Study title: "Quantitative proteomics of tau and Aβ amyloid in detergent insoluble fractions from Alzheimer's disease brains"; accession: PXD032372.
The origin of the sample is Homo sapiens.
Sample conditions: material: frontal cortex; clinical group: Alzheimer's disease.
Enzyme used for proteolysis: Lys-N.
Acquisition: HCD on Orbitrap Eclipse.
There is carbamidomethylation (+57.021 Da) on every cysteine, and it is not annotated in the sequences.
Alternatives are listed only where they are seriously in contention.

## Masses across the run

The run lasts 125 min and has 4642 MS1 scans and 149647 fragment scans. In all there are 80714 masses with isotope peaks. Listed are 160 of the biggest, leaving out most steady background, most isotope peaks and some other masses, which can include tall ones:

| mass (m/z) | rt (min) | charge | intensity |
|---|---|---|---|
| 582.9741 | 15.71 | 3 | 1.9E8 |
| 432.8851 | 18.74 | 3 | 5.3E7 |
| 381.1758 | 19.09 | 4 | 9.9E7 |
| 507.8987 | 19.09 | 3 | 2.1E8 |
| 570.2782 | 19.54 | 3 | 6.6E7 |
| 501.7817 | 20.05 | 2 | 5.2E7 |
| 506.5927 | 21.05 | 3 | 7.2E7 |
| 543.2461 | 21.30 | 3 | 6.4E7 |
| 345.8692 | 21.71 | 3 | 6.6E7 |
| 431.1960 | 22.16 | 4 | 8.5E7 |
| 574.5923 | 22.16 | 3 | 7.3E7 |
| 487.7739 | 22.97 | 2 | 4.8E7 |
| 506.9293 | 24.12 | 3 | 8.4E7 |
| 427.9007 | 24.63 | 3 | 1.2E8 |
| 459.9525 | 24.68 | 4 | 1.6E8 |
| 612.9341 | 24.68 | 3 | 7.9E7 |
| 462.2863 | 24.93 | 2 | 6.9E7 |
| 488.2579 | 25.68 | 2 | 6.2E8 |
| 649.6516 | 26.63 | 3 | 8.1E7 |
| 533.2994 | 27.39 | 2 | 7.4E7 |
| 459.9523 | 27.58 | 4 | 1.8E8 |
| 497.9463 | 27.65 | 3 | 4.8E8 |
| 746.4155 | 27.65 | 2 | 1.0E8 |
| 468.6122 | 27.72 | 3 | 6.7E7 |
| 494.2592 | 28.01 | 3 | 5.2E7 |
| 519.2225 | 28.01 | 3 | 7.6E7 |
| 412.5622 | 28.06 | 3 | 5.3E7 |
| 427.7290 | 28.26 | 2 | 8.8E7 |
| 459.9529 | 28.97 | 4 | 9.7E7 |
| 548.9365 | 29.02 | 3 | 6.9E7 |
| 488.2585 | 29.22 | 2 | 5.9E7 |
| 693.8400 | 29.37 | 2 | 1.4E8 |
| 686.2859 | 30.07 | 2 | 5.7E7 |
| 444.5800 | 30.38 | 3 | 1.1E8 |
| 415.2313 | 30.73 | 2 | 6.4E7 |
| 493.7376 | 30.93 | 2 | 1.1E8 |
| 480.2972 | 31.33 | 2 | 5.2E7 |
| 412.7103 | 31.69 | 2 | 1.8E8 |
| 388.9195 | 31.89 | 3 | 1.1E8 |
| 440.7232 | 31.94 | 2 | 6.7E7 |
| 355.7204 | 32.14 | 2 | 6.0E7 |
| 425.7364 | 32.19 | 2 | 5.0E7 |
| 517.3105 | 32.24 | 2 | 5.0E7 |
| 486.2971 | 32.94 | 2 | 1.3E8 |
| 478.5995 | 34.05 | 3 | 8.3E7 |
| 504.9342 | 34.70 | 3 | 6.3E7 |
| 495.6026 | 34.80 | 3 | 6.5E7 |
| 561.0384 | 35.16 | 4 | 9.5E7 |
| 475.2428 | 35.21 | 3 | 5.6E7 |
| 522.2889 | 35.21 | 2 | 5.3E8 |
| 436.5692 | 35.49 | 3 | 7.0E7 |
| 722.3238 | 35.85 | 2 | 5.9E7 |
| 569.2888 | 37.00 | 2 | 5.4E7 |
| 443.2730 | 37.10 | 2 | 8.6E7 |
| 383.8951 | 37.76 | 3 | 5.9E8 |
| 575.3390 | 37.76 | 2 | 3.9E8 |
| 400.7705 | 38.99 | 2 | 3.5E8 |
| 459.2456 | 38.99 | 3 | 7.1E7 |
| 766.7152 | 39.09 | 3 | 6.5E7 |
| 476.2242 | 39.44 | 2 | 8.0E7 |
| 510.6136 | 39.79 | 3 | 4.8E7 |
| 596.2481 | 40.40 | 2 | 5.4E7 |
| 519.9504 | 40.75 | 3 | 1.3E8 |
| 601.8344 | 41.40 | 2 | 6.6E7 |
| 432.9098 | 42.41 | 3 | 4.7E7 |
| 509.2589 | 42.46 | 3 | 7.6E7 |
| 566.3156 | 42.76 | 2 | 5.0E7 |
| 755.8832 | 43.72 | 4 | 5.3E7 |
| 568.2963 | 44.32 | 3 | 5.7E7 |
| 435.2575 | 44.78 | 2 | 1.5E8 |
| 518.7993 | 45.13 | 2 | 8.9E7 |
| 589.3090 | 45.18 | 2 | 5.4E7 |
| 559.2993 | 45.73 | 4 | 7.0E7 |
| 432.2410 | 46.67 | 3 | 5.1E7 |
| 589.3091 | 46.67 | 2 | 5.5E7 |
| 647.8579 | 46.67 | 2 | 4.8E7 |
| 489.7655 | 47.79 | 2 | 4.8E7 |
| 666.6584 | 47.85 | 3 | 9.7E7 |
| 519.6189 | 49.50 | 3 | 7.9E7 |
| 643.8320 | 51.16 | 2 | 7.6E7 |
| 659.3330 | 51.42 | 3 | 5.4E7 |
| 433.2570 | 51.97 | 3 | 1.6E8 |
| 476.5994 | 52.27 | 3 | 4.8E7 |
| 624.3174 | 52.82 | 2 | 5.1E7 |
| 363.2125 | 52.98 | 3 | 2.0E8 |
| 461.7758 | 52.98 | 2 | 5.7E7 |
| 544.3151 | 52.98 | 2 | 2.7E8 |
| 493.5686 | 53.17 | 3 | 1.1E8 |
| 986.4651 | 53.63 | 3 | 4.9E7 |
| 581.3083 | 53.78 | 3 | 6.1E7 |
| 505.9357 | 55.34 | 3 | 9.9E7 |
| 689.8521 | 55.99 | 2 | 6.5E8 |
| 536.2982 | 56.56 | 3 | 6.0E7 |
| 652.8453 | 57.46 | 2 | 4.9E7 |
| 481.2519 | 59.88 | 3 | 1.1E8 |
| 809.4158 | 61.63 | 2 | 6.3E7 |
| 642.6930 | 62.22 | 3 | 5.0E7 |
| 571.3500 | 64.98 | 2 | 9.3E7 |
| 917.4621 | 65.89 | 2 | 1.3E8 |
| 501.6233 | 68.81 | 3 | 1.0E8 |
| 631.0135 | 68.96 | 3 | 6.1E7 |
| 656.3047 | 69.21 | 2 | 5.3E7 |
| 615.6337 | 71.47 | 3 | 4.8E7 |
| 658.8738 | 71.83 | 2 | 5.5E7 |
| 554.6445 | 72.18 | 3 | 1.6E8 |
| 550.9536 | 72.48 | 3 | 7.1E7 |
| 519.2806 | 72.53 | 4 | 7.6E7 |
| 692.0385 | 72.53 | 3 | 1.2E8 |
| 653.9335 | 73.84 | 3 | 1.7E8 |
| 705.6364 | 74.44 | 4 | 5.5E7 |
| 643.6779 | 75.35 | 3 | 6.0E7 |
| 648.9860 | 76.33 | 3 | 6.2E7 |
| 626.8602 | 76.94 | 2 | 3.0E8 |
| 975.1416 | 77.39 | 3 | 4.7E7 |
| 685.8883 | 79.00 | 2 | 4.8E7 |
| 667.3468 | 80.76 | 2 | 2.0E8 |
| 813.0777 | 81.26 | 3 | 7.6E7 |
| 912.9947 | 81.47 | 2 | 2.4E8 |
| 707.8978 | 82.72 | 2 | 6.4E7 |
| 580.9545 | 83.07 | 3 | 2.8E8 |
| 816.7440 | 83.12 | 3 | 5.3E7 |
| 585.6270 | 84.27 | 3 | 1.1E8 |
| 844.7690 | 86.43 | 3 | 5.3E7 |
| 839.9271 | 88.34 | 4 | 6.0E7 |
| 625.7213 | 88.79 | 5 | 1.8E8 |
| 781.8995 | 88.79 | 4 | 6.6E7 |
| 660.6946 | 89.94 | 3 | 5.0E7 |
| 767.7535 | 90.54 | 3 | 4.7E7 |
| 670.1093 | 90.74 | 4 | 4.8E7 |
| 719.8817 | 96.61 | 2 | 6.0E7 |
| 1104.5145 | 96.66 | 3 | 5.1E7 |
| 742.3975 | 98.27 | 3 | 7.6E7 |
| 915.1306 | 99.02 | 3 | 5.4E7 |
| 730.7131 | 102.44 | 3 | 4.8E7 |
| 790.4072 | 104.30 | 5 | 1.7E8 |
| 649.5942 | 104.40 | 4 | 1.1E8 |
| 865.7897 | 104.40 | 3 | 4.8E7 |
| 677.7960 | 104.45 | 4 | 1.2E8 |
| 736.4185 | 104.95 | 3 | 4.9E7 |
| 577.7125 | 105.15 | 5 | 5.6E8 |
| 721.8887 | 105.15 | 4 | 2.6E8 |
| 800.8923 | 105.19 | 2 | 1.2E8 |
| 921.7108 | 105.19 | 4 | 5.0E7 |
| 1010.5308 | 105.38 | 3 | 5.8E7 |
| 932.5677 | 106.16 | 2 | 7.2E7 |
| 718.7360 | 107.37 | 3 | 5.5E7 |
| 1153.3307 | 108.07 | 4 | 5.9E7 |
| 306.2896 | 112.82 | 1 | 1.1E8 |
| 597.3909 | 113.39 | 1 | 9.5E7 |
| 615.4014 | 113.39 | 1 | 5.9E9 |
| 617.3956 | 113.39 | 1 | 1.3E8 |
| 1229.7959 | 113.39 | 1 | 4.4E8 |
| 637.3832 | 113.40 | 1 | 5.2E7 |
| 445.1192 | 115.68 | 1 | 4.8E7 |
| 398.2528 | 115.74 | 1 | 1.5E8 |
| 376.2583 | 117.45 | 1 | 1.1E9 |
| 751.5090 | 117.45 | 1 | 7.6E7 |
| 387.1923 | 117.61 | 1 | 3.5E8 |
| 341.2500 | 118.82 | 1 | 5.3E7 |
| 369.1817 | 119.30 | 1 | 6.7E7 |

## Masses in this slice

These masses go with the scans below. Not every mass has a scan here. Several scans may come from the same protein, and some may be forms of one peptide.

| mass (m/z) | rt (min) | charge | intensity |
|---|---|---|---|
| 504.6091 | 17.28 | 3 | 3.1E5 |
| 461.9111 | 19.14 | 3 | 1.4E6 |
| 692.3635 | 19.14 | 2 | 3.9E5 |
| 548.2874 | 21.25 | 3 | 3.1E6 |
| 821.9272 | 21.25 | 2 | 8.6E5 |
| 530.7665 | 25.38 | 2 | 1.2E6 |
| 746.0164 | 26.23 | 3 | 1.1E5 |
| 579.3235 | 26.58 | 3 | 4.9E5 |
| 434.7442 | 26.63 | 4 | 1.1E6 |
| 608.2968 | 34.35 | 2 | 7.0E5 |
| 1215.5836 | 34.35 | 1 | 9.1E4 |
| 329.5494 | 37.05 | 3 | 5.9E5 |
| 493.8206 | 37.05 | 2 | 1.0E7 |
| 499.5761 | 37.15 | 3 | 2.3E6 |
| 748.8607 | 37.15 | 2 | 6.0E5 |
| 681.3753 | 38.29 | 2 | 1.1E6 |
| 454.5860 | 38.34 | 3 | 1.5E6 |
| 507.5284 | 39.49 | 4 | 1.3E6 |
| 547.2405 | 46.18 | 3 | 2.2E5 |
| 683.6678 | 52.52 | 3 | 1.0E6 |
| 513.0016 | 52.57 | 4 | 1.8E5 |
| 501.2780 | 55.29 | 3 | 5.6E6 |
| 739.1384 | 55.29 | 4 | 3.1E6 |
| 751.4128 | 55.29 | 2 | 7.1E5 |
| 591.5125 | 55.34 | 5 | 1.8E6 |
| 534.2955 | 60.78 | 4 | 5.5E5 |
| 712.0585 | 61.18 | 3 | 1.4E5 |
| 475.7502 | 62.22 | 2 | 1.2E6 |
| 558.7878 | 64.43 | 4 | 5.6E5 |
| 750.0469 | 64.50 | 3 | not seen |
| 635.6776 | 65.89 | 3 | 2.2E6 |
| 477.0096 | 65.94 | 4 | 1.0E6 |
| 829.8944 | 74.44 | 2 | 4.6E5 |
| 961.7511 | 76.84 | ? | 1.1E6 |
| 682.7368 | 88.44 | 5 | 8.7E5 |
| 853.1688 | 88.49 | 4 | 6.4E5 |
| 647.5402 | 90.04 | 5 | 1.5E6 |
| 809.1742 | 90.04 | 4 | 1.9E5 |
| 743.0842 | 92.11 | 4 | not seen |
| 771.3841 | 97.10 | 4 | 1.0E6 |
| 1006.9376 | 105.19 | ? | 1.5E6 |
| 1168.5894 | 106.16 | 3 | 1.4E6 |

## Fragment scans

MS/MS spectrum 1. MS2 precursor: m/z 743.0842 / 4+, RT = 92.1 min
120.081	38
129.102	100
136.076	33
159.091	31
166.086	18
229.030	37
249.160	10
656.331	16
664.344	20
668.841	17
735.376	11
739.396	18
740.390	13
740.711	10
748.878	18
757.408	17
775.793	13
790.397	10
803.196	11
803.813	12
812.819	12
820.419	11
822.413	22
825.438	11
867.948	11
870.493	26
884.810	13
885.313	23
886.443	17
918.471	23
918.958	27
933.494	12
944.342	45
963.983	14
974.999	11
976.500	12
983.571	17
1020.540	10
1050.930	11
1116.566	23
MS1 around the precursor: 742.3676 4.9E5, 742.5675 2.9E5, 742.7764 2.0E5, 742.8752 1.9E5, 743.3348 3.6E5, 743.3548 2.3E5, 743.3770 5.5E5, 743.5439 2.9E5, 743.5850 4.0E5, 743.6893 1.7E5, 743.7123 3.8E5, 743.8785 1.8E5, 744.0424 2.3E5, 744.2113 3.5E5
Fragment assignments: y8 (757.41), b3(2+) +KDS (166.09), y8-18 (739.40), imm. F (120.08)
What it could be:
1) KDSSCDTDDFVMVPAQFPGDLVAEAPSA: possible, 60%
Protein: Serine/threonine-protein kinase ULK1 (ULK1, O75385), if the peptide is right

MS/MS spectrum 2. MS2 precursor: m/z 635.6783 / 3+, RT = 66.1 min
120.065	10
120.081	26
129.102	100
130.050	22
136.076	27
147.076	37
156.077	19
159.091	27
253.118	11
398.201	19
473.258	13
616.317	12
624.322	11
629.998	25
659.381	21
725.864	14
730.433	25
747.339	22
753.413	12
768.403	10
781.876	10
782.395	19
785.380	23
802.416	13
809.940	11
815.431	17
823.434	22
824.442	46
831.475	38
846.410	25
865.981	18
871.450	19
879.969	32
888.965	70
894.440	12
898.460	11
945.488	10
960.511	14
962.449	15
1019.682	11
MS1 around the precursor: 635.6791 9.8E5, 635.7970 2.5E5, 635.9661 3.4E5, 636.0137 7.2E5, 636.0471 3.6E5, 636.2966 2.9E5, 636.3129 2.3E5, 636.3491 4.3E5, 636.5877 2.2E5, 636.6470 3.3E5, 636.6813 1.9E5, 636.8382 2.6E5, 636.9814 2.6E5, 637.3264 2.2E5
Fragment assignments: y1 +Q (147.08), y6 (659.38), y8 +TA (831.48), y9 +E (960.51), y15(2+) (824.44), y16(2+) +E (888.97), b8(2+) (473.26), b15(2+) (823.43), b16(2+) +L (879.97), y1-17 (130.05), y15-18(2+) (815.43), p-17(3+) (630.00), imm. F (120.08)
What it could be:
1) KEGVREVFETATRAALQ: confident, 99%
Protein: Rho-related GTP-binding protein RhoB (RHOB, P62745)

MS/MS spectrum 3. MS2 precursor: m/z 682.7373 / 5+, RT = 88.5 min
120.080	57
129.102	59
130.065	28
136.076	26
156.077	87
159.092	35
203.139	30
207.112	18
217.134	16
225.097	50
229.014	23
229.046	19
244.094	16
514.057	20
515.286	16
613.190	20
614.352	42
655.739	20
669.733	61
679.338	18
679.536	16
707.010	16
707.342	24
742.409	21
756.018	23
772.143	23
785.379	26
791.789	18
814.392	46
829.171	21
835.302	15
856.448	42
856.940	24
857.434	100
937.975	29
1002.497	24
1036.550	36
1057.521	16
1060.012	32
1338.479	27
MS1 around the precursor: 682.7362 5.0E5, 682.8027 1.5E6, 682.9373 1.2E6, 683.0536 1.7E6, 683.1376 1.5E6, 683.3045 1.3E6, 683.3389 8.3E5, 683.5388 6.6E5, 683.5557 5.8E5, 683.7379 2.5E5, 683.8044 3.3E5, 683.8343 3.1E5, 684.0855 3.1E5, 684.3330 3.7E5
Fragment assignments: y1 +H (156.08), y15(2+) (856.45), y16(2+) +Y (937.98), y17(2+) +E (1002.50), y18(2+) +D (1060.01), y18(3+) (707.01), y19(3+) +F (756.02), b5 (515.29), b6 +V (614.35), b7 +Q (742.41), b8 +D (857.43), p-17(5+) (679.34), internal-QD (244.09), imm. F (120.08), imm. Y (136.08), imm. W (159.09), p-17(5+) isotope (679.54), y18(3+) isotope (707.34)
What it could be:
1) KLGESVQDLSSFDEYSSELKSGRLEWSPVH: probable, 90%
Protein: V-type proton ATPase subunit H (ATP6V1H, Q9UI12)

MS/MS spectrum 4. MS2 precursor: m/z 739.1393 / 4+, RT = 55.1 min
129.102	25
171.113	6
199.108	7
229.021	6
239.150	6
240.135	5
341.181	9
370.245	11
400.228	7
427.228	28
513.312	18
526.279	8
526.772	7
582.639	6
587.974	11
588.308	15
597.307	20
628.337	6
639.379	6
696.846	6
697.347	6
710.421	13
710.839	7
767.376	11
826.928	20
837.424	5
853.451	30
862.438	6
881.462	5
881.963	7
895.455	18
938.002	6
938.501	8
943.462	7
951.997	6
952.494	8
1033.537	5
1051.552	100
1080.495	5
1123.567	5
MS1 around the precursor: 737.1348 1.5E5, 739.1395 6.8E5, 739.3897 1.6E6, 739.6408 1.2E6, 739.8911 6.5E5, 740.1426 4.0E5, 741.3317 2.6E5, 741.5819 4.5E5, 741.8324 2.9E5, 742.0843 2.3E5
Fragment assignments: y3 +PQR (400.23), y4 +L (513.31), y5 +D (628.34), y7 +PQ (853.45), y7(2+) (427.23), y9 +PT (1051.55), y9(2+) (526.28), y15(2+) (837.42), b3 +KQL (370.25), b6 +PTA (639.38), b7 +A (710.42), b16(2+) (826.93), b17(2+) +H (895.46), b17(3+) (597.31), b18(2+) +I (952.00), y9-18 (1033.54), y17-18(2+) (943.46), b2-18 (239.15), b2-17 (240.14), internal-PT-28 (171.11), internal-PT (199.11), internal-PDK (341.18), b18(2+) isotope (952.49)
What it could be:
1) KQLPTAAPDKTEVTGDHIPTPQDLPQR: probable, 90%
Protein: cAMP-regulated phosphoprotein 19 (ARPP19, P56211)

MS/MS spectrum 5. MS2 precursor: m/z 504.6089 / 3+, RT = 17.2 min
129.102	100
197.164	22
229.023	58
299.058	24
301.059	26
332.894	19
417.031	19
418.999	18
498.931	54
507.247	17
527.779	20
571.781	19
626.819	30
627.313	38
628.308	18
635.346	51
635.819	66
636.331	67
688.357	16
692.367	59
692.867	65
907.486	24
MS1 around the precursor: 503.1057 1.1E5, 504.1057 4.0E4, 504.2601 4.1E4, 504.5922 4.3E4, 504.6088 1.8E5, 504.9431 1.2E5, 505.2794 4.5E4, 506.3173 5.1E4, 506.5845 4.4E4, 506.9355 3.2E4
Fragment assignments: y5 (507.25), y6 +K (635.35), y11(2+) (571.78), y12(2+) +I (628.31), y13(2+) +K (692.37), b2(2+) +KK (129.10), p-17(3+) (498.93), y13(2+) isotope (692.87)
What it could be:
1) KKIESFGSKSGRTS: probable, 90%
Protein: Peptidyl-prolyl cis-trans isomerase F, mitochondrial (PPIF, P30405)

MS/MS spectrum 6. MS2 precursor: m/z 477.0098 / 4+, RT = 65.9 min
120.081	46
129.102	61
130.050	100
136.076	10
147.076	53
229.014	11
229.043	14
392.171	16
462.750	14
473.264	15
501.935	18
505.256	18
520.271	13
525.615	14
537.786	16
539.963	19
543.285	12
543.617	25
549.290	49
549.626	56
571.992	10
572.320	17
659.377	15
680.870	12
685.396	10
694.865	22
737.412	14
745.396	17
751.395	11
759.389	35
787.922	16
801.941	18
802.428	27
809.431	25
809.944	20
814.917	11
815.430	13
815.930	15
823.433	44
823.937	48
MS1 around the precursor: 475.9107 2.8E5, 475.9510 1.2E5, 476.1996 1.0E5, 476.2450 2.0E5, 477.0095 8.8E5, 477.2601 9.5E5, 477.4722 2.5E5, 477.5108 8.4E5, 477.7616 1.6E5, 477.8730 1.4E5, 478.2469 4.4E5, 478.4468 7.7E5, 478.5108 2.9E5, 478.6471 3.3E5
Same neutral mass as scan 2, in a different charge state and at about the same time. The peaks in common include that scan's b8(2+), b15(2+), y1 and y6.
Fragment assignments: y1 +Q (147.08), y6 (659.38), b8(2+) (473.26), b9(2+) +E (537.79), b13(3+) (501.94), b14(2+) +A (787.92), b14(3+) (525.62), b15(2+) +A (823.43), b15(3+) (549.29), y1-17 (130.05), y15-18(2+) (815.43), y15-17(2+) (815.93), b15-17(2+) (814.92), imm. F (120.08), b15(3+) isotope (549.63), b15(2+) isotope (823.94)
What it could be:
1) KEGVREVFETATRAALQ: probable, 90%
Protein: Rho-related GTP-binding protein RhoB (RHOB, P62745)

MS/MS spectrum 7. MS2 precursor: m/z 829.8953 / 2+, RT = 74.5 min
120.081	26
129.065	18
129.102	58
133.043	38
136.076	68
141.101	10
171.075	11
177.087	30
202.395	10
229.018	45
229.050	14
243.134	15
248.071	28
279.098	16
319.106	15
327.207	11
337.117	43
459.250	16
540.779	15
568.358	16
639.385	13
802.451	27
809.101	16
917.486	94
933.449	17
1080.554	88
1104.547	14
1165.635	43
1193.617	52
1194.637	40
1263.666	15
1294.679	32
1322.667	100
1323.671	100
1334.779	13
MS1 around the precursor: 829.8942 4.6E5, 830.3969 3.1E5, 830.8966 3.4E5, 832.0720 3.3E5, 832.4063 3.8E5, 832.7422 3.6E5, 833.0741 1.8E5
Fragment assignments: y2 +SA (177.09), y3 +C (337.12), b5 (568.36), b6 +A (639.39), b7 +Y (802.45), b8 +D (917.49), b8(2+) (459.25), b9 +Y (1080.55), b9(2+) (540.78), b10 +L (1193.62), b11 +E (1322.67), y3-18 (319.11), a10 (1165.64), a11 (1294.68), internal-LE (243.13), internal-CS (248.07), internal-YD (279.10), imm. C(cam) (133.04), imm. Y (136.08), b11 isotope (1323.67)
What it could be:
1) AVRIQAYDYLECSA: confident, 99%
Protein: Rho-related GTP-binding protein RhoB (RHOB, P62745)

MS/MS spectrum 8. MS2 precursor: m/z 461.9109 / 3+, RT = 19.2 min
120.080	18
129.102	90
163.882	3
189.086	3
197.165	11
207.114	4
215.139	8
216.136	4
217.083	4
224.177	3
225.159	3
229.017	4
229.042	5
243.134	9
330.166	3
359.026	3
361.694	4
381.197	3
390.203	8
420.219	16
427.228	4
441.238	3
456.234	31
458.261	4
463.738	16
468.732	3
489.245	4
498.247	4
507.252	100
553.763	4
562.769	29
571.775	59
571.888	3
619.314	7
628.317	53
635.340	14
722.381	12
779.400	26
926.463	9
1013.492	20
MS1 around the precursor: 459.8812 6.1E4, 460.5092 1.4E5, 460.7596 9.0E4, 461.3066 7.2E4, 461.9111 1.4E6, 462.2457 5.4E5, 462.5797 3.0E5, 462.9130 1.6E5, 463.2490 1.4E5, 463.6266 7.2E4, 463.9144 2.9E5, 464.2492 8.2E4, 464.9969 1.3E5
Compared with scan 5, the neutral mass is about 128.09 Da lighter. The peaks in common include that scan's y5, y6, y11(2+) and y12(2+).
Fragment assignments: y4 (420.22), y5 +S (507.25), y6 +K (635.34), y7 +S (722.38), y7(2+) (361.69), y8 +G (779.40), y8(2+) (390.20), y9 +F (926.46), y9(2+) (463.74), y10 +S (1013.49), y11(2+) +E (571.78), y12(2+) +I (628.32), b4 (458.26), y2-18 (189.09), y5-18 (489.25), y8-18(2+) (381.20), y10-18(2+) (498.25), y11-18(2+) (562.77), y12-18(2+) (619.31), b2-18 (224.18), b2-17 (225.16), b4-17 (441.24), p-17(3+) (456.23), internal-IE-28 (215.14), internal-SK (216.14), internal-ES (217.08), internal-IE (243.13), internal-IES (330.17), imm. F (120.08)
What it could be:
1) KIESFGSKSGRTS: confident, 99%
Protein: Peptidyl-prolyl cis-trans isomerase F, mitochondrial (PPIF, P30405)

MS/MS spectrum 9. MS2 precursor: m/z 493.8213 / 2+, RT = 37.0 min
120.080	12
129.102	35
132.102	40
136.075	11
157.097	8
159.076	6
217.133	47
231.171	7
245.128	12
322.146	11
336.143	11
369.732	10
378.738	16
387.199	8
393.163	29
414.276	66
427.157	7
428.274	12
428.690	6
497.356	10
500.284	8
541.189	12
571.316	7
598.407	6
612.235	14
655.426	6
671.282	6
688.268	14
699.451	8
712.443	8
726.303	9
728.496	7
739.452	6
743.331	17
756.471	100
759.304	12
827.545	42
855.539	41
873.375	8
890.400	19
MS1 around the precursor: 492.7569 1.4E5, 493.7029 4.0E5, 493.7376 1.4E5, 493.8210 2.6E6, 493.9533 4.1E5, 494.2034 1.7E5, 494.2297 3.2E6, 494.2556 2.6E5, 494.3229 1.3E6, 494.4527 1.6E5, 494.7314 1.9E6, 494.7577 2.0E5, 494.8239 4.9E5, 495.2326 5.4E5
Fragment assignments: y1 +L (132.10), y2 +V (231.17), b4 (497.36), b5 +T (598.41), b6 +T (699.45), b7 +G (756.47), b7(2+) (378.74), b8 +V (855.54), b8(2+) (428.27), b7-17 (739.45), b7-18(2+) (369.73), a8 (827.55)
What it could be:
1) KRLVTTGVL: confident, 99%
Protein: Histone H1.0 (H1-0, P07305)

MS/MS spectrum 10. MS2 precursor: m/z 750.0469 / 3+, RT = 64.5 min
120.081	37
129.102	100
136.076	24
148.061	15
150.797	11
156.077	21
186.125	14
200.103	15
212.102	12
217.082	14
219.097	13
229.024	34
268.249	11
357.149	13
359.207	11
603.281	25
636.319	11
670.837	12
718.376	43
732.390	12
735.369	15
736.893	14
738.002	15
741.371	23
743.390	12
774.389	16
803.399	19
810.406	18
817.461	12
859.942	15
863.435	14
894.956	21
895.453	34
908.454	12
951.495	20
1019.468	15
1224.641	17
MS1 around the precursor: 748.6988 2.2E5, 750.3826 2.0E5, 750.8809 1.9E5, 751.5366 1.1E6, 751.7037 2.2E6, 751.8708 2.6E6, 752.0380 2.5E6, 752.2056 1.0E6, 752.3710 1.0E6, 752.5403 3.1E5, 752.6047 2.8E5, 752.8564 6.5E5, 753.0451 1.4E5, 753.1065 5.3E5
Fragment assignments: y1 +E (148.06), y2 +A (219.10), b2(2+) +KK (129.10), b13(2+) (774.39), b16(2+) +VAA (894.96), b17(2+) +I (951.50), imm. Y (136.08), b16(2+) isotope (895.45)
What it could be:
1) KKSTDHPKYSDM(ox)IVAAIQAE: probable, 90%
Protein: Histone H1.0 (H1-0, P07305)

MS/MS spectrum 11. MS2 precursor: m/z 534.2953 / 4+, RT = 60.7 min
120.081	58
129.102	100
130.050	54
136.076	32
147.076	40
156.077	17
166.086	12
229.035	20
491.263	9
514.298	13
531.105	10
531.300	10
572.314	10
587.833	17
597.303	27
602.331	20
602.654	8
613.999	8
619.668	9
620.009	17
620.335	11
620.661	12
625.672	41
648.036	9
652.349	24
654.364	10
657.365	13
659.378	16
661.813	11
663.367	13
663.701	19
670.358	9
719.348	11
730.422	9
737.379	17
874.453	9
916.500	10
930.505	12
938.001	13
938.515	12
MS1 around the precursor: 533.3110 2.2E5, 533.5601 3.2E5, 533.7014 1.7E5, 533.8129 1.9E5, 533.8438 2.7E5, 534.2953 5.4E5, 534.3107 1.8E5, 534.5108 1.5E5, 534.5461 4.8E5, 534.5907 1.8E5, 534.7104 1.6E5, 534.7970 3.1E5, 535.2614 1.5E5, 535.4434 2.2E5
Against scan 2, this peptide measures about 229.14 Da heavier. Shared peaks include that scan's y1 and y6. Moved by the same mass, divided by the ion's charge: scan 2's b8(2+) to 587.83 (b10(2+) here), b15(2+) to 938.00 (b17(2+) here).
Fragment assignments: y1 +Q (147.08), y6 (659.38), y7 +A (730.42), b9(2+) (514.30), b10(2+) +F (587.83), b11(2+) +E (652.35), b17(2+) (938.00), b17(3+) (625.67), b18(3+) +L (663.37), y1-17 (130.05), imm. F (120.08), b18(3+) isotope (663.70)
What it could be:
1) KTKEGVREVFETATRAALQ: probable, 90%
Protein: Rho-related GTP-binding protein RhoB (RHOB, P62745)

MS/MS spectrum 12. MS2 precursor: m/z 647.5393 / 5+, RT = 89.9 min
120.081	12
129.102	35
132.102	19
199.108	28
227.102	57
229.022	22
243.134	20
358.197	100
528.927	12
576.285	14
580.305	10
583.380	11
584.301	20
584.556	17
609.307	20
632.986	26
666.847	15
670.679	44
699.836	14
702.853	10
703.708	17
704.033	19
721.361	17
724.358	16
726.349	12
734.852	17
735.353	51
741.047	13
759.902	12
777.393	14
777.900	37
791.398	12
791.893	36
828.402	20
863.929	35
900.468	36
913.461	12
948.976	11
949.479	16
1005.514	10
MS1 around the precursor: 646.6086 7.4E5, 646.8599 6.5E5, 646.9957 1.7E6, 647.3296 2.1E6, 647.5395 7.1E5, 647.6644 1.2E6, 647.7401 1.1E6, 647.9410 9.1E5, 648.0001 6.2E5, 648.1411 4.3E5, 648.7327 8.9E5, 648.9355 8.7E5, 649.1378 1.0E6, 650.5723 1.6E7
Fragment assignments: y11(2+) (666.85), y12(2+) +D (724.36), y13(3+) +H (528.93), y14(2+) +A (828.40), y15(2+) +A (863.93), y15(3+) (576.29), y16(2+) +V (913.46), y16(3+) (609.31), y17(2+) +A (948.98), y17(3+) (632.99), y18(2+) +L (1005.51), y18(3+) (670.68), y19(3+) +V (703.71), b5 (583.38), b8 +SDD (900.47), y17(2+) isotope (949.48)
What it could be:
1) KLLEVSDDPQVLAVAAHDVGEYVRHYPRG: probable, 90%
Protein: V-type proton ATPase subunit H (ATP6V1H, Q9UI12)

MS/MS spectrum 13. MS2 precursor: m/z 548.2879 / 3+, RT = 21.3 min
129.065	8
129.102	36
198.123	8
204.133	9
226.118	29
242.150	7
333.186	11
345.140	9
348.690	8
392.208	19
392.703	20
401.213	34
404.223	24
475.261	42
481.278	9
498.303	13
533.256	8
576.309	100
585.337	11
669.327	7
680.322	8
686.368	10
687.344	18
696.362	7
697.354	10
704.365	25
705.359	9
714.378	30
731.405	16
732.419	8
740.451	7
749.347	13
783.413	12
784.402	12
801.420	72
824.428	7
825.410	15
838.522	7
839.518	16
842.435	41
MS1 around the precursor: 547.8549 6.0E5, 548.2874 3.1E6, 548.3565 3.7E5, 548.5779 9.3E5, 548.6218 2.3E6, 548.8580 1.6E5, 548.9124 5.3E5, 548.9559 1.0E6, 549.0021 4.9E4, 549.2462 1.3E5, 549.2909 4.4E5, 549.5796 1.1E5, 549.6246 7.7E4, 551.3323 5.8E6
Fragment assignments: y3 +ARS (333.19), y4 +A (404.22), y5 +A (475.26), y6 +T (576.31), y7 +Q (704.37), y8 +P (801.42), y8(2+) (401.21), b4 (498.30), b5 +S (585.34), b6 +E (714.38), b7 +Q (842.44), y7-17 (687.34), y8-18 (783.41), y8-17 (784.40), y8-18(2+) (392.21), y8-17(2+) (392.70), b4-17 (481.28), b6-18 (696.36), b6-17 (697.35), b6-18(2+) (348.69), b7-18 (824.43), b7-17 (825.41), internal-QP-28 (198.12), internal-QP (226.12), internal-QL (242.15), internal-QSE (345.14)
What it could be:
1) KQLQSEQPQTAAARS: confident, 99%
Protein: V-type proton ATPase subunit H (ATP6V1H, Q9UI12)

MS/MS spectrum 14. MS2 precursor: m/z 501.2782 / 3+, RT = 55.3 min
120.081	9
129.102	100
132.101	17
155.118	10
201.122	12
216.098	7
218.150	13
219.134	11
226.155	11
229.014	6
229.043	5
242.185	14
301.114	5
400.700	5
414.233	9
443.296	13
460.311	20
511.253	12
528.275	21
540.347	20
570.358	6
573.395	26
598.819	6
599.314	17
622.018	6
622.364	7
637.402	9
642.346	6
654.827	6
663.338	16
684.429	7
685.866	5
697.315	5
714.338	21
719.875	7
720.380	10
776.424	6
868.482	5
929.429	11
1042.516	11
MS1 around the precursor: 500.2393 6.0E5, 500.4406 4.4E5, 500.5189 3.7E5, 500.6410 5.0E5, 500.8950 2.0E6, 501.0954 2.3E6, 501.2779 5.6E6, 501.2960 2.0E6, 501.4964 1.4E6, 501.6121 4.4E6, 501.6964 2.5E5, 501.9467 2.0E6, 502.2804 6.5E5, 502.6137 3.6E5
Fragment assignments: y1 +I (132.10), y2 +S (219.13), y4 +KL (460.31), y5 +I (573.40), b4 (414.23), b5 +N (528.28), b6 +A (599.31), b7 +D (714.34), b9 +SQ (929.43), b10 +I (1042.52), b12(2+) +KL (642.35), b13(2+) +S (685.87), y2-18 (201.12), y6-17 (684.43), b5-17 (511.25), b7-17 (697.32), internal-SQ (216.10), internal-IK (242.19), internal-GEN (301.11)
What it could be:
1) KVGENADSQIKLSI: confident, 99%
Protein: Histone H1.0 (H1-0, P07305)

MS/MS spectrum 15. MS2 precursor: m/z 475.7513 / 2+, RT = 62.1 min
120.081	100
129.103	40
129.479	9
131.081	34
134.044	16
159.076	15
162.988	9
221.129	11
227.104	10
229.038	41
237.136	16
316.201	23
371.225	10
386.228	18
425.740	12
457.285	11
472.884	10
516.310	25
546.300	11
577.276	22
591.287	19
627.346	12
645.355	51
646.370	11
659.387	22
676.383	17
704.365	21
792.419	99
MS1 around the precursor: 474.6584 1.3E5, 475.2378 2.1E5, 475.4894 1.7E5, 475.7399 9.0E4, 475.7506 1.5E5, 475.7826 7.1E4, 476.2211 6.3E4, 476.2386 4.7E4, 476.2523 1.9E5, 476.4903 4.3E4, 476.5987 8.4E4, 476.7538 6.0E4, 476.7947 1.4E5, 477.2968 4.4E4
Fragment assignments: no ion series assigned
What it could be: unknown

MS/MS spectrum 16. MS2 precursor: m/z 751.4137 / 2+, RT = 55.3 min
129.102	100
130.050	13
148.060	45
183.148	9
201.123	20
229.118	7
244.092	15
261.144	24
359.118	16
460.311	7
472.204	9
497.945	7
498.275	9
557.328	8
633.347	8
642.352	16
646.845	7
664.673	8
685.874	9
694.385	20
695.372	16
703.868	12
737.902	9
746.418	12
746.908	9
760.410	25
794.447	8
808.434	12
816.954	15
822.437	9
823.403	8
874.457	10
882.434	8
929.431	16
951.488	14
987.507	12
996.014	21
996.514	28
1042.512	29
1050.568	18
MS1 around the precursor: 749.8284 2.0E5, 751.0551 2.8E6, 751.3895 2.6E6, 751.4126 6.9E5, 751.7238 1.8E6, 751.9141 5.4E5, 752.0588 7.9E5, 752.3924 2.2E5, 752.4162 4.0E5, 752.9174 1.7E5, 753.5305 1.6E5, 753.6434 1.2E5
Same neutral mass as scan 14, in a different charge state and at about the same time. The peaks in common include that scan's b9, b10, b12(2+), b13(2+) and y4.
Fragment assignments: y4 (460.31), b9 (929.43), b10 +I (1042.51), b12(2+) +KL (642.35), b13(2+) +S (685.87), y2-18 (201.12), b12-18(2+) (633.35)
What it could be:
1) KVGENADSQIKLSI: probable, 90%
Protein: Histone H1.0 (H1-0, P07305)

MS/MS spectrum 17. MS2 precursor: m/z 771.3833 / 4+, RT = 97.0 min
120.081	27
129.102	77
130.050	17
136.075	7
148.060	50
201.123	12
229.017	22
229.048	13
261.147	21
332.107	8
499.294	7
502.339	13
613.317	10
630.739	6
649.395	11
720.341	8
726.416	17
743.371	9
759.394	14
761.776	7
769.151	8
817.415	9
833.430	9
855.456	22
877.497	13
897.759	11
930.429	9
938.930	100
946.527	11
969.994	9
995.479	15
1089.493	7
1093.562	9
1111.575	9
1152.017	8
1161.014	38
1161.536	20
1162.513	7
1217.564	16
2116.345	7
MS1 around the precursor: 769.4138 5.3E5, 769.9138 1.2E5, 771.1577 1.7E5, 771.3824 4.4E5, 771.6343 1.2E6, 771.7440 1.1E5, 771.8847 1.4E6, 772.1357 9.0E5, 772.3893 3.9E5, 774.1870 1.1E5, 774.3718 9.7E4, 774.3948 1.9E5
Fragment assignments: y1 +E (148.06), y2 +L (261.15), y5 +KFL (649.40), y7 +DI (877.50), y9 +SE (1093.56), y18(3+) (743.37), b4 (499.29), b6 +NL (726.42), b7 +E (855.46), b9 +QQ (1111.58), b12(2+) +KYD (759.39), b15(2+) +DED (938.93), b16(2+) +I (995.48), b19(2+) +SED (1161.01), b20(2+) +I (1217.56), y1-18 (130.05), b2-18(2+) (120.08), b15-17(2+) (930.43), b19-18(2+) (1152.02), internal-IS (201.12), internal-SED (332.11), internal-IKFL (502.34), imm. Y (136.08)
What it could be:
1) KQLENLEQQKYDDEDISEDIKFLLE: confident, 99%
Protein: V-type proton ATPase subunit H (ATP6V1H, Q9UI12)

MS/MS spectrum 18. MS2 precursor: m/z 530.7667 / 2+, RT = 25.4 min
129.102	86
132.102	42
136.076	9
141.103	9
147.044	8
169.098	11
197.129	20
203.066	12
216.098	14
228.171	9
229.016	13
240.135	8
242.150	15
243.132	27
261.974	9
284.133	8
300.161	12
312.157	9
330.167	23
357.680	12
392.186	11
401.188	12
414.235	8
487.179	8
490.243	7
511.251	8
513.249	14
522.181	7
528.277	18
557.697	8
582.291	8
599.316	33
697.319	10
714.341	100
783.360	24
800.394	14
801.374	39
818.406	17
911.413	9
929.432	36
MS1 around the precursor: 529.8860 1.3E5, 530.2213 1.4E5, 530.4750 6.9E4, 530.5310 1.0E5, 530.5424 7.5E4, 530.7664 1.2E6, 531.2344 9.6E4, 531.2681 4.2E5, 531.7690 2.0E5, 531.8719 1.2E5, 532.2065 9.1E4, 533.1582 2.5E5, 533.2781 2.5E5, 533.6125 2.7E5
Relative to scan 14, the neutral mass is about 441.29 Da lighter. Shared peaks include scan 14's b4, b5, b6, b7, b9 and y1.
Fragment assignments: y1 +I (132.10), b2 +KV (228.17), b4 +GE (414.24), b5 +N (528.28), b6 +A (599.32), b6(2+) (300.16), b7 +D (714.34), b8 +S (801.37), b8(2+) (401.19), b9 +Q (929.43), y2-18 (242.15), y2-17 (243.13), y3-17 (330.17), b5-17 (511.25), b6-17 (582.29), b7-17 (697.32), b8-18 (783.36), b8-18(2+) (392.19), internal-DS (203.07), internal-SQ (216.10)
What it could be:
1) KVGENADSQI: confident, 99%
Protein: Histone H1.0 (H1-0, P07305)

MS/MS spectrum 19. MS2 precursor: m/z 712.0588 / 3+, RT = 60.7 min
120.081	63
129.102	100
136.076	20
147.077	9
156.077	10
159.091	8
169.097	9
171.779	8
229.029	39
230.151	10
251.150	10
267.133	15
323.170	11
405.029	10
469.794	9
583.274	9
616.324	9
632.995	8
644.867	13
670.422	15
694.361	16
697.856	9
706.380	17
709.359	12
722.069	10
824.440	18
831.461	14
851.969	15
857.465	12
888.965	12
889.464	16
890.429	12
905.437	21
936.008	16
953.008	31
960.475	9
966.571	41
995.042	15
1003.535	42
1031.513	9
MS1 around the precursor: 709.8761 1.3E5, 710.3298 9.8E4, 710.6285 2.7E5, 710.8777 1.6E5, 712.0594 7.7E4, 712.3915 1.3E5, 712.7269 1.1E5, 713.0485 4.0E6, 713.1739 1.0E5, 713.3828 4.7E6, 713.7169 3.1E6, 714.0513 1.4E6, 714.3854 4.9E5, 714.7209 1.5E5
Compared with scan 2, this peptide measures about 229.14 Da heavier. Recurring here: that scan's y1, y8, y15(2+) and y16(2+).
Fragment assignments: y1 +Q (147.08), y8 (831.46), y15(2+) (824.44), y16(2+) +E (888.97), y17(2+) +K (953.01), y18(2+) +T (1003.54), b2 +KT (230.15), y18-17(2+) (995.04), b12-17(2+) (694.36), p-17(3+) (706.38), imm. F (120.08), y16(2+) isotope (889.46)
What it could be:
1) KTKEGVREVFETATRAALQ: probable, 90%
Protein: Rho-related GTP-binding protein RhoB (RHOB, P62745)

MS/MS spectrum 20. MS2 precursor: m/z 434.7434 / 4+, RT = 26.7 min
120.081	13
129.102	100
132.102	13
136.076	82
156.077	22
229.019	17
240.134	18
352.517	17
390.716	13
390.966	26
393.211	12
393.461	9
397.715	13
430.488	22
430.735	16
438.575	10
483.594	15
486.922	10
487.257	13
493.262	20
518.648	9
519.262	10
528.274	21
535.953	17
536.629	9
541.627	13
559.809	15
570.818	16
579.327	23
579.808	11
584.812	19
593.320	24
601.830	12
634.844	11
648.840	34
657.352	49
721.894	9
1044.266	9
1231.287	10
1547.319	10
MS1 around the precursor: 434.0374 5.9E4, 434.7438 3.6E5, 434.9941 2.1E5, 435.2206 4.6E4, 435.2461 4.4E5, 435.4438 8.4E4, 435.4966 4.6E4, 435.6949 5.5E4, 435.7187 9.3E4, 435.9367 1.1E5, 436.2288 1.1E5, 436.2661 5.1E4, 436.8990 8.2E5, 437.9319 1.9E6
Fragment assignments: y1 +I (132.10), y14(3+) (536.63), b9(2+) (493.26), b11(2+) +SI (593.32), b12(2+) +Q (657.35), b12(3+) (438.58), b10-17(2+) (528.27), b11-17(2+) (584.81), b12-17(2+) (648.84), p-17(4+) (430.49), imm. Y (136.08), p-17(4+) isotope (430.74)
What it could be:
1) KNRAGSSRQSIQKYI: probable, 90%
Protein: Histone H1.0 (H1-0, P07305)

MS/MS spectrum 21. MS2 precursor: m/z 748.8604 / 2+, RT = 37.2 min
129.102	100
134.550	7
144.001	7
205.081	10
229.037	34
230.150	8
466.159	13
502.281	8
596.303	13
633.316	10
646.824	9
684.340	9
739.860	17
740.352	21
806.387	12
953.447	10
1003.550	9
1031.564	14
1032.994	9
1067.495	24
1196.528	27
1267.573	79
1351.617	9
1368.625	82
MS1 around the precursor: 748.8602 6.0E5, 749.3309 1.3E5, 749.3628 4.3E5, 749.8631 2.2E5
Fragment assignments: y2 +GE (205.08), y4 +CT (466.16), y7 +RAL (806.39), y8 +F (953.45), y9 +N (1067.50), y10 +E (1196.53), y11 +A (1267.57), y12 +T (1368.63), b2 +KT (230.15), b9 (1031.56), b10(2+) +C (596.30), b11(2+) +T (646.82), p-18(2+) (739.86), p-17(2+) (740.35)
What it could be:
1) KTAENFRALCTGE: confident, 99%
Protein: Peptidyl-prolyl cis-trans isomerase F, mitochondrial (PPIF, P30405) (or a close relative)

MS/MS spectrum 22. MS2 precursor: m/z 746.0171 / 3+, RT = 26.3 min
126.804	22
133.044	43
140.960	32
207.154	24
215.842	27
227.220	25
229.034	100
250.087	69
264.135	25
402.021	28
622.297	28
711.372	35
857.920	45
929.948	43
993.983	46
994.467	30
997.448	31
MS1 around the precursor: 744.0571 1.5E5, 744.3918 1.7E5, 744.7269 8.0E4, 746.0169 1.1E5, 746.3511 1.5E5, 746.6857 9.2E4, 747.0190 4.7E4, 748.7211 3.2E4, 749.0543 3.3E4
Fragment assignments: y2 +CA (250.09), b10(2+) (622.30), b14(2+) (857.92), b16(2+) +GS (929.95), b17(2+) +Q (993.98), imm. C(cam) (133.04)
What it could be:
1) KRSPEEKQEMLQTEGSQCA: possible, 60%
Protein: V-type proton ATPase subunit H (ATP6V1H, Q9UI12), if the peptide is right

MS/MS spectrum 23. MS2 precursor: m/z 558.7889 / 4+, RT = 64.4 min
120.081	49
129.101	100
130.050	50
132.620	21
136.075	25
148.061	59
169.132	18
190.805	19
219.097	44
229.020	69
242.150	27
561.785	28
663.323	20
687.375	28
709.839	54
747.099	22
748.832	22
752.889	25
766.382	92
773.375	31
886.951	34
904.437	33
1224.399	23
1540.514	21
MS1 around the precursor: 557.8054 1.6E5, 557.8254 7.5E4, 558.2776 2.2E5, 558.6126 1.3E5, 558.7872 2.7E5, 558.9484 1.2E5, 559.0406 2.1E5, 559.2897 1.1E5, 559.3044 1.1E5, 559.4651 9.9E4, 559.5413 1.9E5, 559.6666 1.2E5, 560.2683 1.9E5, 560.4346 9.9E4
Compared with scan 10, this peptide measures about 15.99 Da lighter. Shared peaks include that scan's b2(2+), y1 and y2. Moved by the same mass, divided by the ion's charge: that scan's b13(2+) to 766.38, b16(2+) to 886.95.
Fragment assignments: y1 +E (148.06), y2 +A (219.10), b2(2+) +KK (129.10), b12(2+) (709.84), b13(2+) +I (766.38), b16(2+) +VAA (886.95), y1-18 (130.05), internal-IQ (242.15), imm. Y (136.08)
What it could be:
1) KKSTDHPKYSDMIVAAIQAE: probable, 90%
Protein: Histone H1.0 (H1-0, P07305)

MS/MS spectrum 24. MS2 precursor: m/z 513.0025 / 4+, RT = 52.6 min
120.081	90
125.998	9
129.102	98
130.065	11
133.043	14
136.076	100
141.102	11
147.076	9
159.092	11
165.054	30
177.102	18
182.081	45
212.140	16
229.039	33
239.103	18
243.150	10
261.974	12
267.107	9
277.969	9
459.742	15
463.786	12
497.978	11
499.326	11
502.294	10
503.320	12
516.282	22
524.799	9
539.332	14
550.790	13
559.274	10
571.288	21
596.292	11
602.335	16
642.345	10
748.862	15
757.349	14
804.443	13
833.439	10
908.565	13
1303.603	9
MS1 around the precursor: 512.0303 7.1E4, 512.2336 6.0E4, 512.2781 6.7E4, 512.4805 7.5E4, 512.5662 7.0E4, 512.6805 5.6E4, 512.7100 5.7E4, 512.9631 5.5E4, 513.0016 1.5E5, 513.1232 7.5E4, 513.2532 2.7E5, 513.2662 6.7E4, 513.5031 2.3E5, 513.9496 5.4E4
Fragment assignments: y1 +Y (182.08), y2 +G (239.10), y5 +KGF (571.29), y7 +GE (757.35), b8(2+) (459.74), b9(2+) +L (516.28), b10(2+) +C (596.29), b2-18 (212.14), imm. F (120.08), imm. C(cam) (133.04), imm. Y (136.08)
What it could be:
1) KTAENFRALCTGEKGFGY: probable, 90%
Protein: Peptidyl-prolyl cis-trans isomerase F, mitochondrial (PPIF, P30405)

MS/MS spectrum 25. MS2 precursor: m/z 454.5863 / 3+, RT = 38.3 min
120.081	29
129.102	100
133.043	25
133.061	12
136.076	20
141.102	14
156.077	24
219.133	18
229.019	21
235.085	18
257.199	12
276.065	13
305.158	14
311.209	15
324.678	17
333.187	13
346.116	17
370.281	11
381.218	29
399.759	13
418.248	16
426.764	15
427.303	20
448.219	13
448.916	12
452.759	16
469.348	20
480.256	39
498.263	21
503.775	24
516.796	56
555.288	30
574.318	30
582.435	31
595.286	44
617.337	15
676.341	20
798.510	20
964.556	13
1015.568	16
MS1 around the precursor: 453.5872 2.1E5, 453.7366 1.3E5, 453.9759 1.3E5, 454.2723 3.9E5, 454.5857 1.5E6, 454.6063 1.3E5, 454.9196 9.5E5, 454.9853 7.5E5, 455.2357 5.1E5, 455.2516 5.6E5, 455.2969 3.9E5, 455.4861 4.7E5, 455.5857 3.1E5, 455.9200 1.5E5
Fragment assignments: y2 +LS (219.13), y11(2+) (617.34), b2 +KK (257.20), b2(2+) (129.10), b3 +I (370.28), b4 +V (469.35), b5 +I (582.44), b7 +TD (798.51), b7(2+) (399.76), b9 +CG (1015.57), p-17(3+) (448.92), imm. C(cam) (133.04)
What it could be:
1) KKIVITDCGQLS: confident, 99%
Protein: Peptidyl-prolyl cis-trans isomerase F, mitochondrial (PPIF, P30405)

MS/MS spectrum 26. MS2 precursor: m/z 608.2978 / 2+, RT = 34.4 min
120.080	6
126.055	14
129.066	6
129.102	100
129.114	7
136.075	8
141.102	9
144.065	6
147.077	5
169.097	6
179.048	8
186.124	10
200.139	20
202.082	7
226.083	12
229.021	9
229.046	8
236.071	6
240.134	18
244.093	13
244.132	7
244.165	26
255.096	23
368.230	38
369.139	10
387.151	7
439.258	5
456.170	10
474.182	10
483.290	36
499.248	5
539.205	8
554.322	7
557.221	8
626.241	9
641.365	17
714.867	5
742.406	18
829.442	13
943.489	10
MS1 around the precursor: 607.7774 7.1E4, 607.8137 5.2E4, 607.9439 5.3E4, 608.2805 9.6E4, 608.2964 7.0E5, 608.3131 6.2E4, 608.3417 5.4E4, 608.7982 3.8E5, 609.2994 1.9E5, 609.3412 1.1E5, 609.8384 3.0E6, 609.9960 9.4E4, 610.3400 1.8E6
Fragment assignments: y2 +KP (244.17), y5 +PAA (483.29), y6 +A (554.32), y7 +S (641.37), y8 +T (742.41), y9 +S (829.44), y10 +N (943.49), b1 +(ac)-T (144.07), b3 +EN (387.15), b4 +S (474.18), y4-18 (368.23), b2-18 (255.10), b3-18 (369.14), b4-18 (456.17), b5-18 (557.22), internal-APA (240.13)
What it could be:
1) (ac)-TENSTSAPAAKP: confident, 99%
Protein: Histone H1.0 (H1-0, P07305)

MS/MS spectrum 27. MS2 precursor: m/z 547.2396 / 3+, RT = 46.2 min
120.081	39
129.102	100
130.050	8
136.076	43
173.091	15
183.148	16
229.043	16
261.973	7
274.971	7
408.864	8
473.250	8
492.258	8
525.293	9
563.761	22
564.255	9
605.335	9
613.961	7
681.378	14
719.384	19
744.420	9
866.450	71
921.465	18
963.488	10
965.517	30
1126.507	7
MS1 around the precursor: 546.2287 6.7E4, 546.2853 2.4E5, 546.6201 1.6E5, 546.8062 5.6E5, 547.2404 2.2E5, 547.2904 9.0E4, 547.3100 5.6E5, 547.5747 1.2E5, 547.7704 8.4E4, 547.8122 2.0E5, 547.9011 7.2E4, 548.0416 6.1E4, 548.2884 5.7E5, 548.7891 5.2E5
Fragment assignments: b5 (605.34), b10 (1126.51), b10(2+) (563.76), y2-64 (173.09), imm. F (120.08), imm. Y (136.08)
What it could be:
1) KGQKYFDSGDYNM(ox)A: possible, 60%
Protein: cAMP-regulated phosphoprotein 19 (ARPP19, P56211) (or a close relative), if the peptide is right

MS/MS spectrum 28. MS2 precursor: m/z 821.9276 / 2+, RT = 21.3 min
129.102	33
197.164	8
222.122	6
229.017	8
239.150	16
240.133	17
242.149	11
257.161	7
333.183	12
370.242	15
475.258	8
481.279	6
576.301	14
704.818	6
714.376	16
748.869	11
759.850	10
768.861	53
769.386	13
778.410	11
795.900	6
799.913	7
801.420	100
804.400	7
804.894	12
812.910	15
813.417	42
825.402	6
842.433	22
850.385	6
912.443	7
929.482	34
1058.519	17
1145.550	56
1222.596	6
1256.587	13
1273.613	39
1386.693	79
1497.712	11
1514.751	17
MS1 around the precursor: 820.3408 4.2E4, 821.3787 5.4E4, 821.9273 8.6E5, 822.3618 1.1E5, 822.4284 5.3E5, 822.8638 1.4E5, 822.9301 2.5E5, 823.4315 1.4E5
The same neutral mass as scan 13, at another charge and at about the same time. Recurring here: scan 13's b6, b7, y3, y5, y6 and y8.
Fragment assignments: y3 +ARS (333.18), y5 +AA (475.26), y6 +T (576.30), y8 +PQ (801.42), y9 +Q (929.48), y10 +E (1058.52), y11 +S (1145.55), y12 +Q (1273.61), y13 +L (1386.69), y14 +Q (1514.75), b2 +KQ (257.16), b3 +L (370.24), b6 +QSE (714.38), b7 +Q (842.43), y9-17 (912.44), y12-17 (1256.59), y14-17 (1497.71), y14-18(2+) (748.87), b2-18 (239.15), b2-17 (240.13), b4-17 (481.28), b7-17 (825.40), b11-17 (1222.60), p-18(2+) (812.91), p-17(2+) (813.42), internal-QL (242.15)
What it could be:
1) KQLQSEQPQTAAARS: confident, 99%
Protein: V-type proton ATPase subunit H (ATP6V1H, Q9UI12)

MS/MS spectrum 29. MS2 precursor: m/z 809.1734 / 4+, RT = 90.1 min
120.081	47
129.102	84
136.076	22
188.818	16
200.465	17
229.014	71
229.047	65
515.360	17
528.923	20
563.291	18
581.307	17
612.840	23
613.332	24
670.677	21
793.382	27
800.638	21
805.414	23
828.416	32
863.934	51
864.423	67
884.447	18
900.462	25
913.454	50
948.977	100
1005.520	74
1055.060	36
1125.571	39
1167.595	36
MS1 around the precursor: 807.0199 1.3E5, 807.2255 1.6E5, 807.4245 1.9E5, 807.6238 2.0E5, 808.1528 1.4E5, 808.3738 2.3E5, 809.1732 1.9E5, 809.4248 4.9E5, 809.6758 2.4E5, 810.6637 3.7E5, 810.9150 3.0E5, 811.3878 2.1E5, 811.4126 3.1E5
The same neutral mass as scan 12, in a different charge state and at about the same time. The peaks in common include that scan's b8, y13(3+), y14(2+), y15(2+), y16(2+), y17(2+), y18(2+) and y18(3+).
Fragment assignments: y13(3+) (528.92), y14(2+) +A (828.42), y15(2+) +A (863.93), y16(2+) +V (913.45), y17(2+) +A (948.98), y18(2+) +L (1005.52), y18(3+) (670.68), y19(2+) +V (1055.06), y21(2+) +PQ (1167.60), y24(3+) +SDD (884.45), b8 (900.46), b10 +PQ (1125.57), b10(2+) (563.29), imm. Y (136.08)
What it could be:
1) KLLEVSDDPQVLAVAAHDVGEYVRHYPRG: probable, 90%
Protein: V-type proton ATPase subunit H (ATP6V1H, Q9UI12)

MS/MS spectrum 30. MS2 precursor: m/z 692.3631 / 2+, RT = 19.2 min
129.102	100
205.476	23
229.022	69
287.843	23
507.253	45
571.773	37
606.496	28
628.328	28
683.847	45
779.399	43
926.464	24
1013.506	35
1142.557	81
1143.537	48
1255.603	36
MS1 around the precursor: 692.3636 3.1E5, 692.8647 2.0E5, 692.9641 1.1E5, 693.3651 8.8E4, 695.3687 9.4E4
Same neutral mass as scan 8, at another charge and at about the same time. Recurring here: that scan's y5, y8, y9, y10, y11(2+) and y12(2+).
Fragment assignments: y5 (507.25), y8 +GSK (779.40), y9 +F (926.46), y10 +S (1013.51), y11 +E (1142.56), y11(2+) (571.77), y12 +I (1255.60), y12(2+) (628.33), p-17(2+) (683.85)
What it could be:
1) KIESFGSKSGRTS: confident, 99%
Protein: Peptidyl-prolyl cis-trans isomerase F, mitochondrial (PPIF, P30405)

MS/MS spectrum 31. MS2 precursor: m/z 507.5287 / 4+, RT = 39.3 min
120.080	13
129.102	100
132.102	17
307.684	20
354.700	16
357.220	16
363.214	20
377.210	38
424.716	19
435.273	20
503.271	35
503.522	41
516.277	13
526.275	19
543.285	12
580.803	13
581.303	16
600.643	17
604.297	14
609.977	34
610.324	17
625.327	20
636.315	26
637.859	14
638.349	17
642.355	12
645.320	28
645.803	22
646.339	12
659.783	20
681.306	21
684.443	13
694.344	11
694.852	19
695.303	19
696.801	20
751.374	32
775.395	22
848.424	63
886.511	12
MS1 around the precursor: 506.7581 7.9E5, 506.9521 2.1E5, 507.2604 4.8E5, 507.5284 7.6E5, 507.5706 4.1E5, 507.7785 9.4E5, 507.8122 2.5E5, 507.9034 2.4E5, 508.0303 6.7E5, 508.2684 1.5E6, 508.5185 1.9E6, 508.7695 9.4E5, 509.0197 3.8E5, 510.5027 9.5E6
Fragment assignments: y3 +FLR (435.27), y6 +GSD (694.34), y7 +G (751.37), y8 +P (848.42), y8(2+) (424.72), y11(2+) +GQK (581.30), b6(2+) (377.21), p-17(4+) (503.27), imm. F (120.08), p-17(4+) isotope (503.52)
What it could be:
1) KARYPHLGQKPGGSDFLR: probable, 90%
Protein: cAMP-regulated phosphoprotein 19 (ARPP19, P56211)

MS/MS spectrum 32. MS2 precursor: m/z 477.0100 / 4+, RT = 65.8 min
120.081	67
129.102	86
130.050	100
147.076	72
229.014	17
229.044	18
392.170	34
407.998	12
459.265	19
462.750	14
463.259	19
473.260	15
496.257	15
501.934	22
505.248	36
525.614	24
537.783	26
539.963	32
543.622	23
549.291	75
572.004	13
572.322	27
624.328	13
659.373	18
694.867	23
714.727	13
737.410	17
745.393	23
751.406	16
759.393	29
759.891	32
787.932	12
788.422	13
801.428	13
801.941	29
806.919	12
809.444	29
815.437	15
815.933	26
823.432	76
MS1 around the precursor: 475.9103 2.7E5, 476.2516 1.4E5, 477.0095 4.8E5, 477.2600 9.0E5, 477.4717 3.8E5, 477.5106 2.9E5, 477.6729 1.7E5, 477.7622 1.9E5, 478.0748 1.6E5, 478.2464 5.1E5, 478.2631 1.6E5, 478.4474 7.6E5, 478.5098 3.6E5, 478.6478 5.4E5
Same precursor as scan 6 and at about the same time. Shared peaks include that scan's b8(2+), b9(2+), b13(3+), b14(3+), b15(2+), b15(3+), y1 and y6.
Fragment assignments: y1 +Q (147.08), y6 (659.37), b8(2+) (473.26), b9(2+) +E (537.78), b13(3+) (501.93), b14(3+) +A (525.61), b15(2+) +A (823.43), b15(3+) (549.29), y1-17 (130.05), y15-18(2+) (815.44), y15-17(2+) (815.93), imm. F (120.08)
What it could be:
1) KEGVREVFETATRAALQ: probable, 90%
Protein: Rho-related GTP-binding protein RhoB (RHOB, P62745)

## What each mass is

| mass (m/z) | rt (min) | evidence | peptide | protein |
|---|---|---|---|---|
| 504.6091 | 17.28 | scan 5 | KKIESFGSKSGRTS | PPIF |
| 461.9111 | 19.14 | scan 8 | KIESFGSKSGRTS | PPIF |
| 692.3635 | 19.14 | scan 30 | KIESFGSKSGRTS | PPIF |
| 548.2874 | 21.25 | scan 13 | KQLQSEQPQTAAARS | ATP6V1H |
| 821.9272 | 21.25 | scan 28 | KQLQSEQPQTAAARS | ATP6V1H |
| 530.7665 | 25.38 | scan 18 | KVGENADSQI | H1-0 |
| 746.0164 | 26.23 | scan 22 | KRSPEEKQEMLQTEGSQCA (uncertain) | ATP6V1H, if the peptide is right |
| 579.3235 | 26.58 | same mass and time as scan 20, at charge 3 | KNRAGSSRQSIQKYI | H1-0 |
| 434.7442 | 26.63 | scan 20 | KNRAGSSRQSIQKYI | H1-0 |
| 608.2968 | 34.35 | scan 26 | (ac)-TENSTSAPAAKP | H1-0 |
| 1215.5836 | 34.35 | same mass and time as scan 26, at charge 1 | (ac)-TENSTSAPAAKP | H1-0 |
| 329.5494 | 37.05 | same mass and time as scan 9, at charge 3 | KRLVTTGVL | H1-0 |
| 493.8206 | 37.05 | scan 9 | KRLVTTGVL | H1-0 |
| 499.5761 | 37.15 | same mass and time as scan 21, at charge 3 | KTAENFRALCTGE | PPIF (or a close relative) |
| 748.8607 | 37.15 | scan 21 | KTAENFRALCTGE | PPIF (or a close relative) |
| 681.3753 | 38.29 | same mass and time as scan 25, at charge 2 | KKIVITDCGQLS | PPIF |
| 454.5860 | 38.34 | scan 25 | KKIVITDCGQLS | PPIF |
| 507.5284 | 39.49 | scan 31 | KARYPHLGQKPGGSDFLR | ARPP19 |
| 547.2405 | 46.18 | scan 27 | KGQKYFDSGDYNM(ox)A (uncertain) | ARPP19 (or a close relative), if the peptide is right |
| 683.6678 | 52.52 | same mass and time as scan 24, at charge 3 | KTAENFRALCTGEKGFGY | PPIF |
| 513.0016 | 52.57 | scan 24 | KTAENFRALCTGEKGFGY | PPIF |
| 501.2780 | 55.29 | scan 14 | KVGENADSQIKLSI | H1-0 |
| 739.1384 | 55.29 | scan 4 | KQLPTAAPDKTEVTGDHIPTPQDLPQR | ARPP19 |
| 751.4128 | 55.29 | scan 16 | KVGENADSQIKLSI | H1-0 |
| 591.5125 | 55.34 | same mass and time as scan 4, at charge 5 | KQLPTAAPDKTEVTGDHIPTPQDLPQR | ARPP19 |
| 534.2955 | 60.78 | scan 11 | KTKEGVREVFETATRAALQ | RHOB |
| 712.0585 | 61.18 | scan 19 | KTKEGVREVFETATRAALQ | RHOB |
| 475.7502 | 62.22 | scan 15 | unlabelled | - |
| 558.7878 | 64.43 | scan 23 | KKSTDHPKYSDMIVAAIQAE | H1-0 |
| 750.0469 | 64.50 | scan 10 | KKSTDHPKYSDM(ox)IVAAIQAE | H1-0 |
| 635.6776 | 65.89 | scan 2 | KEGVREVFETATRAALQ | RHOB |
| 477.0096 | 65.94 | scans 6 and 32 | KEGVREVFETATRAALQ | RHOB |
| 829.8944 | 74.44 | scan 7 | AVRIQAYDYLECSA | RHOB |
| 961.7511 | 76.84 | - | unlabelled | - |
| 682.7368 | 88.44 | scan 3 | KLGESVQDLSSFDEYSSELKSGRLEWSPVH | ATP6V1H |
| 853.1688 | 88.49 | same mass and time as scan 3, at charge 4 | KLGESVQDLSSFDEYSSELKSGRLEWSPVH | ATP6V1H |
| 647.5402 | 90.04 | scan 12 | KLLEVSDDPQVLAVAAHDVGEYVRHYPRG | ATP6V1H |
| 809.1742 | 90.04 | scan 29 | KLLEVSDDPQVLAVAAHDVGEYVRHYPRG | ATP6V1H |
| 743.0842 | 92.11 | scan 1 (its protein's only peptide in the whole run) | KDSSCDTDDFVMVPAQFPGDLVAEAPSA (uncertain) | ULK1, if the peptide is right (rests on one peptide) |
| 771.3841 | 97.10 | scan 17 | KQLENLEQQKYDDEDISEDIKFLLE | ATP6V1H |
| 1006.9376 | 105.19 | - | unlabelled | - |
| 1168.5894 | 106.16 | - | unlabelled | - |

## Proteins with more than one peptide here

- Scans 2, 6, 7, 11, 19 and 32: 3 peptides of Rho-related GTP-binding protein RhoB (RHOB, P62745). These scans cover residues 148-180 of its 196 residues.
- Scans 3, 12, 13, 17, 28 and 29: 4 peptides of V-type proton ATPase subunit H (ATP6V1H, Q9UI12). These scans cover residues 316-370, 396-424 and 469-483 of its 483 residues. Scan 22 may belong here too.
- Scans 4 and 31: 2 peptides of cAMP-regulated phosphoprotein 19 (ARPP19, P56211). These scans cover residues 33-50 and 75-101 of its 112 residues. Scan 27 may belong here too.
- Scans 5, 8, 21, 24, 25 and 30: 5 peptides of Peptidyl-prolyl cis-trans isomerase F, mitochondrial (PPIF, P30405). These scans cover residues 73-90 and 182-207 of its 207 residues. 1 of the peptides could also come from a close relative.
- Scans 9, 10, 14, 16, 18, 20, 23 and 26: 6 peptides of Histone H1.0 (H1-0, P07305). These scans cover residues 2-13, 20-54 and 59-81 of its 194 residues.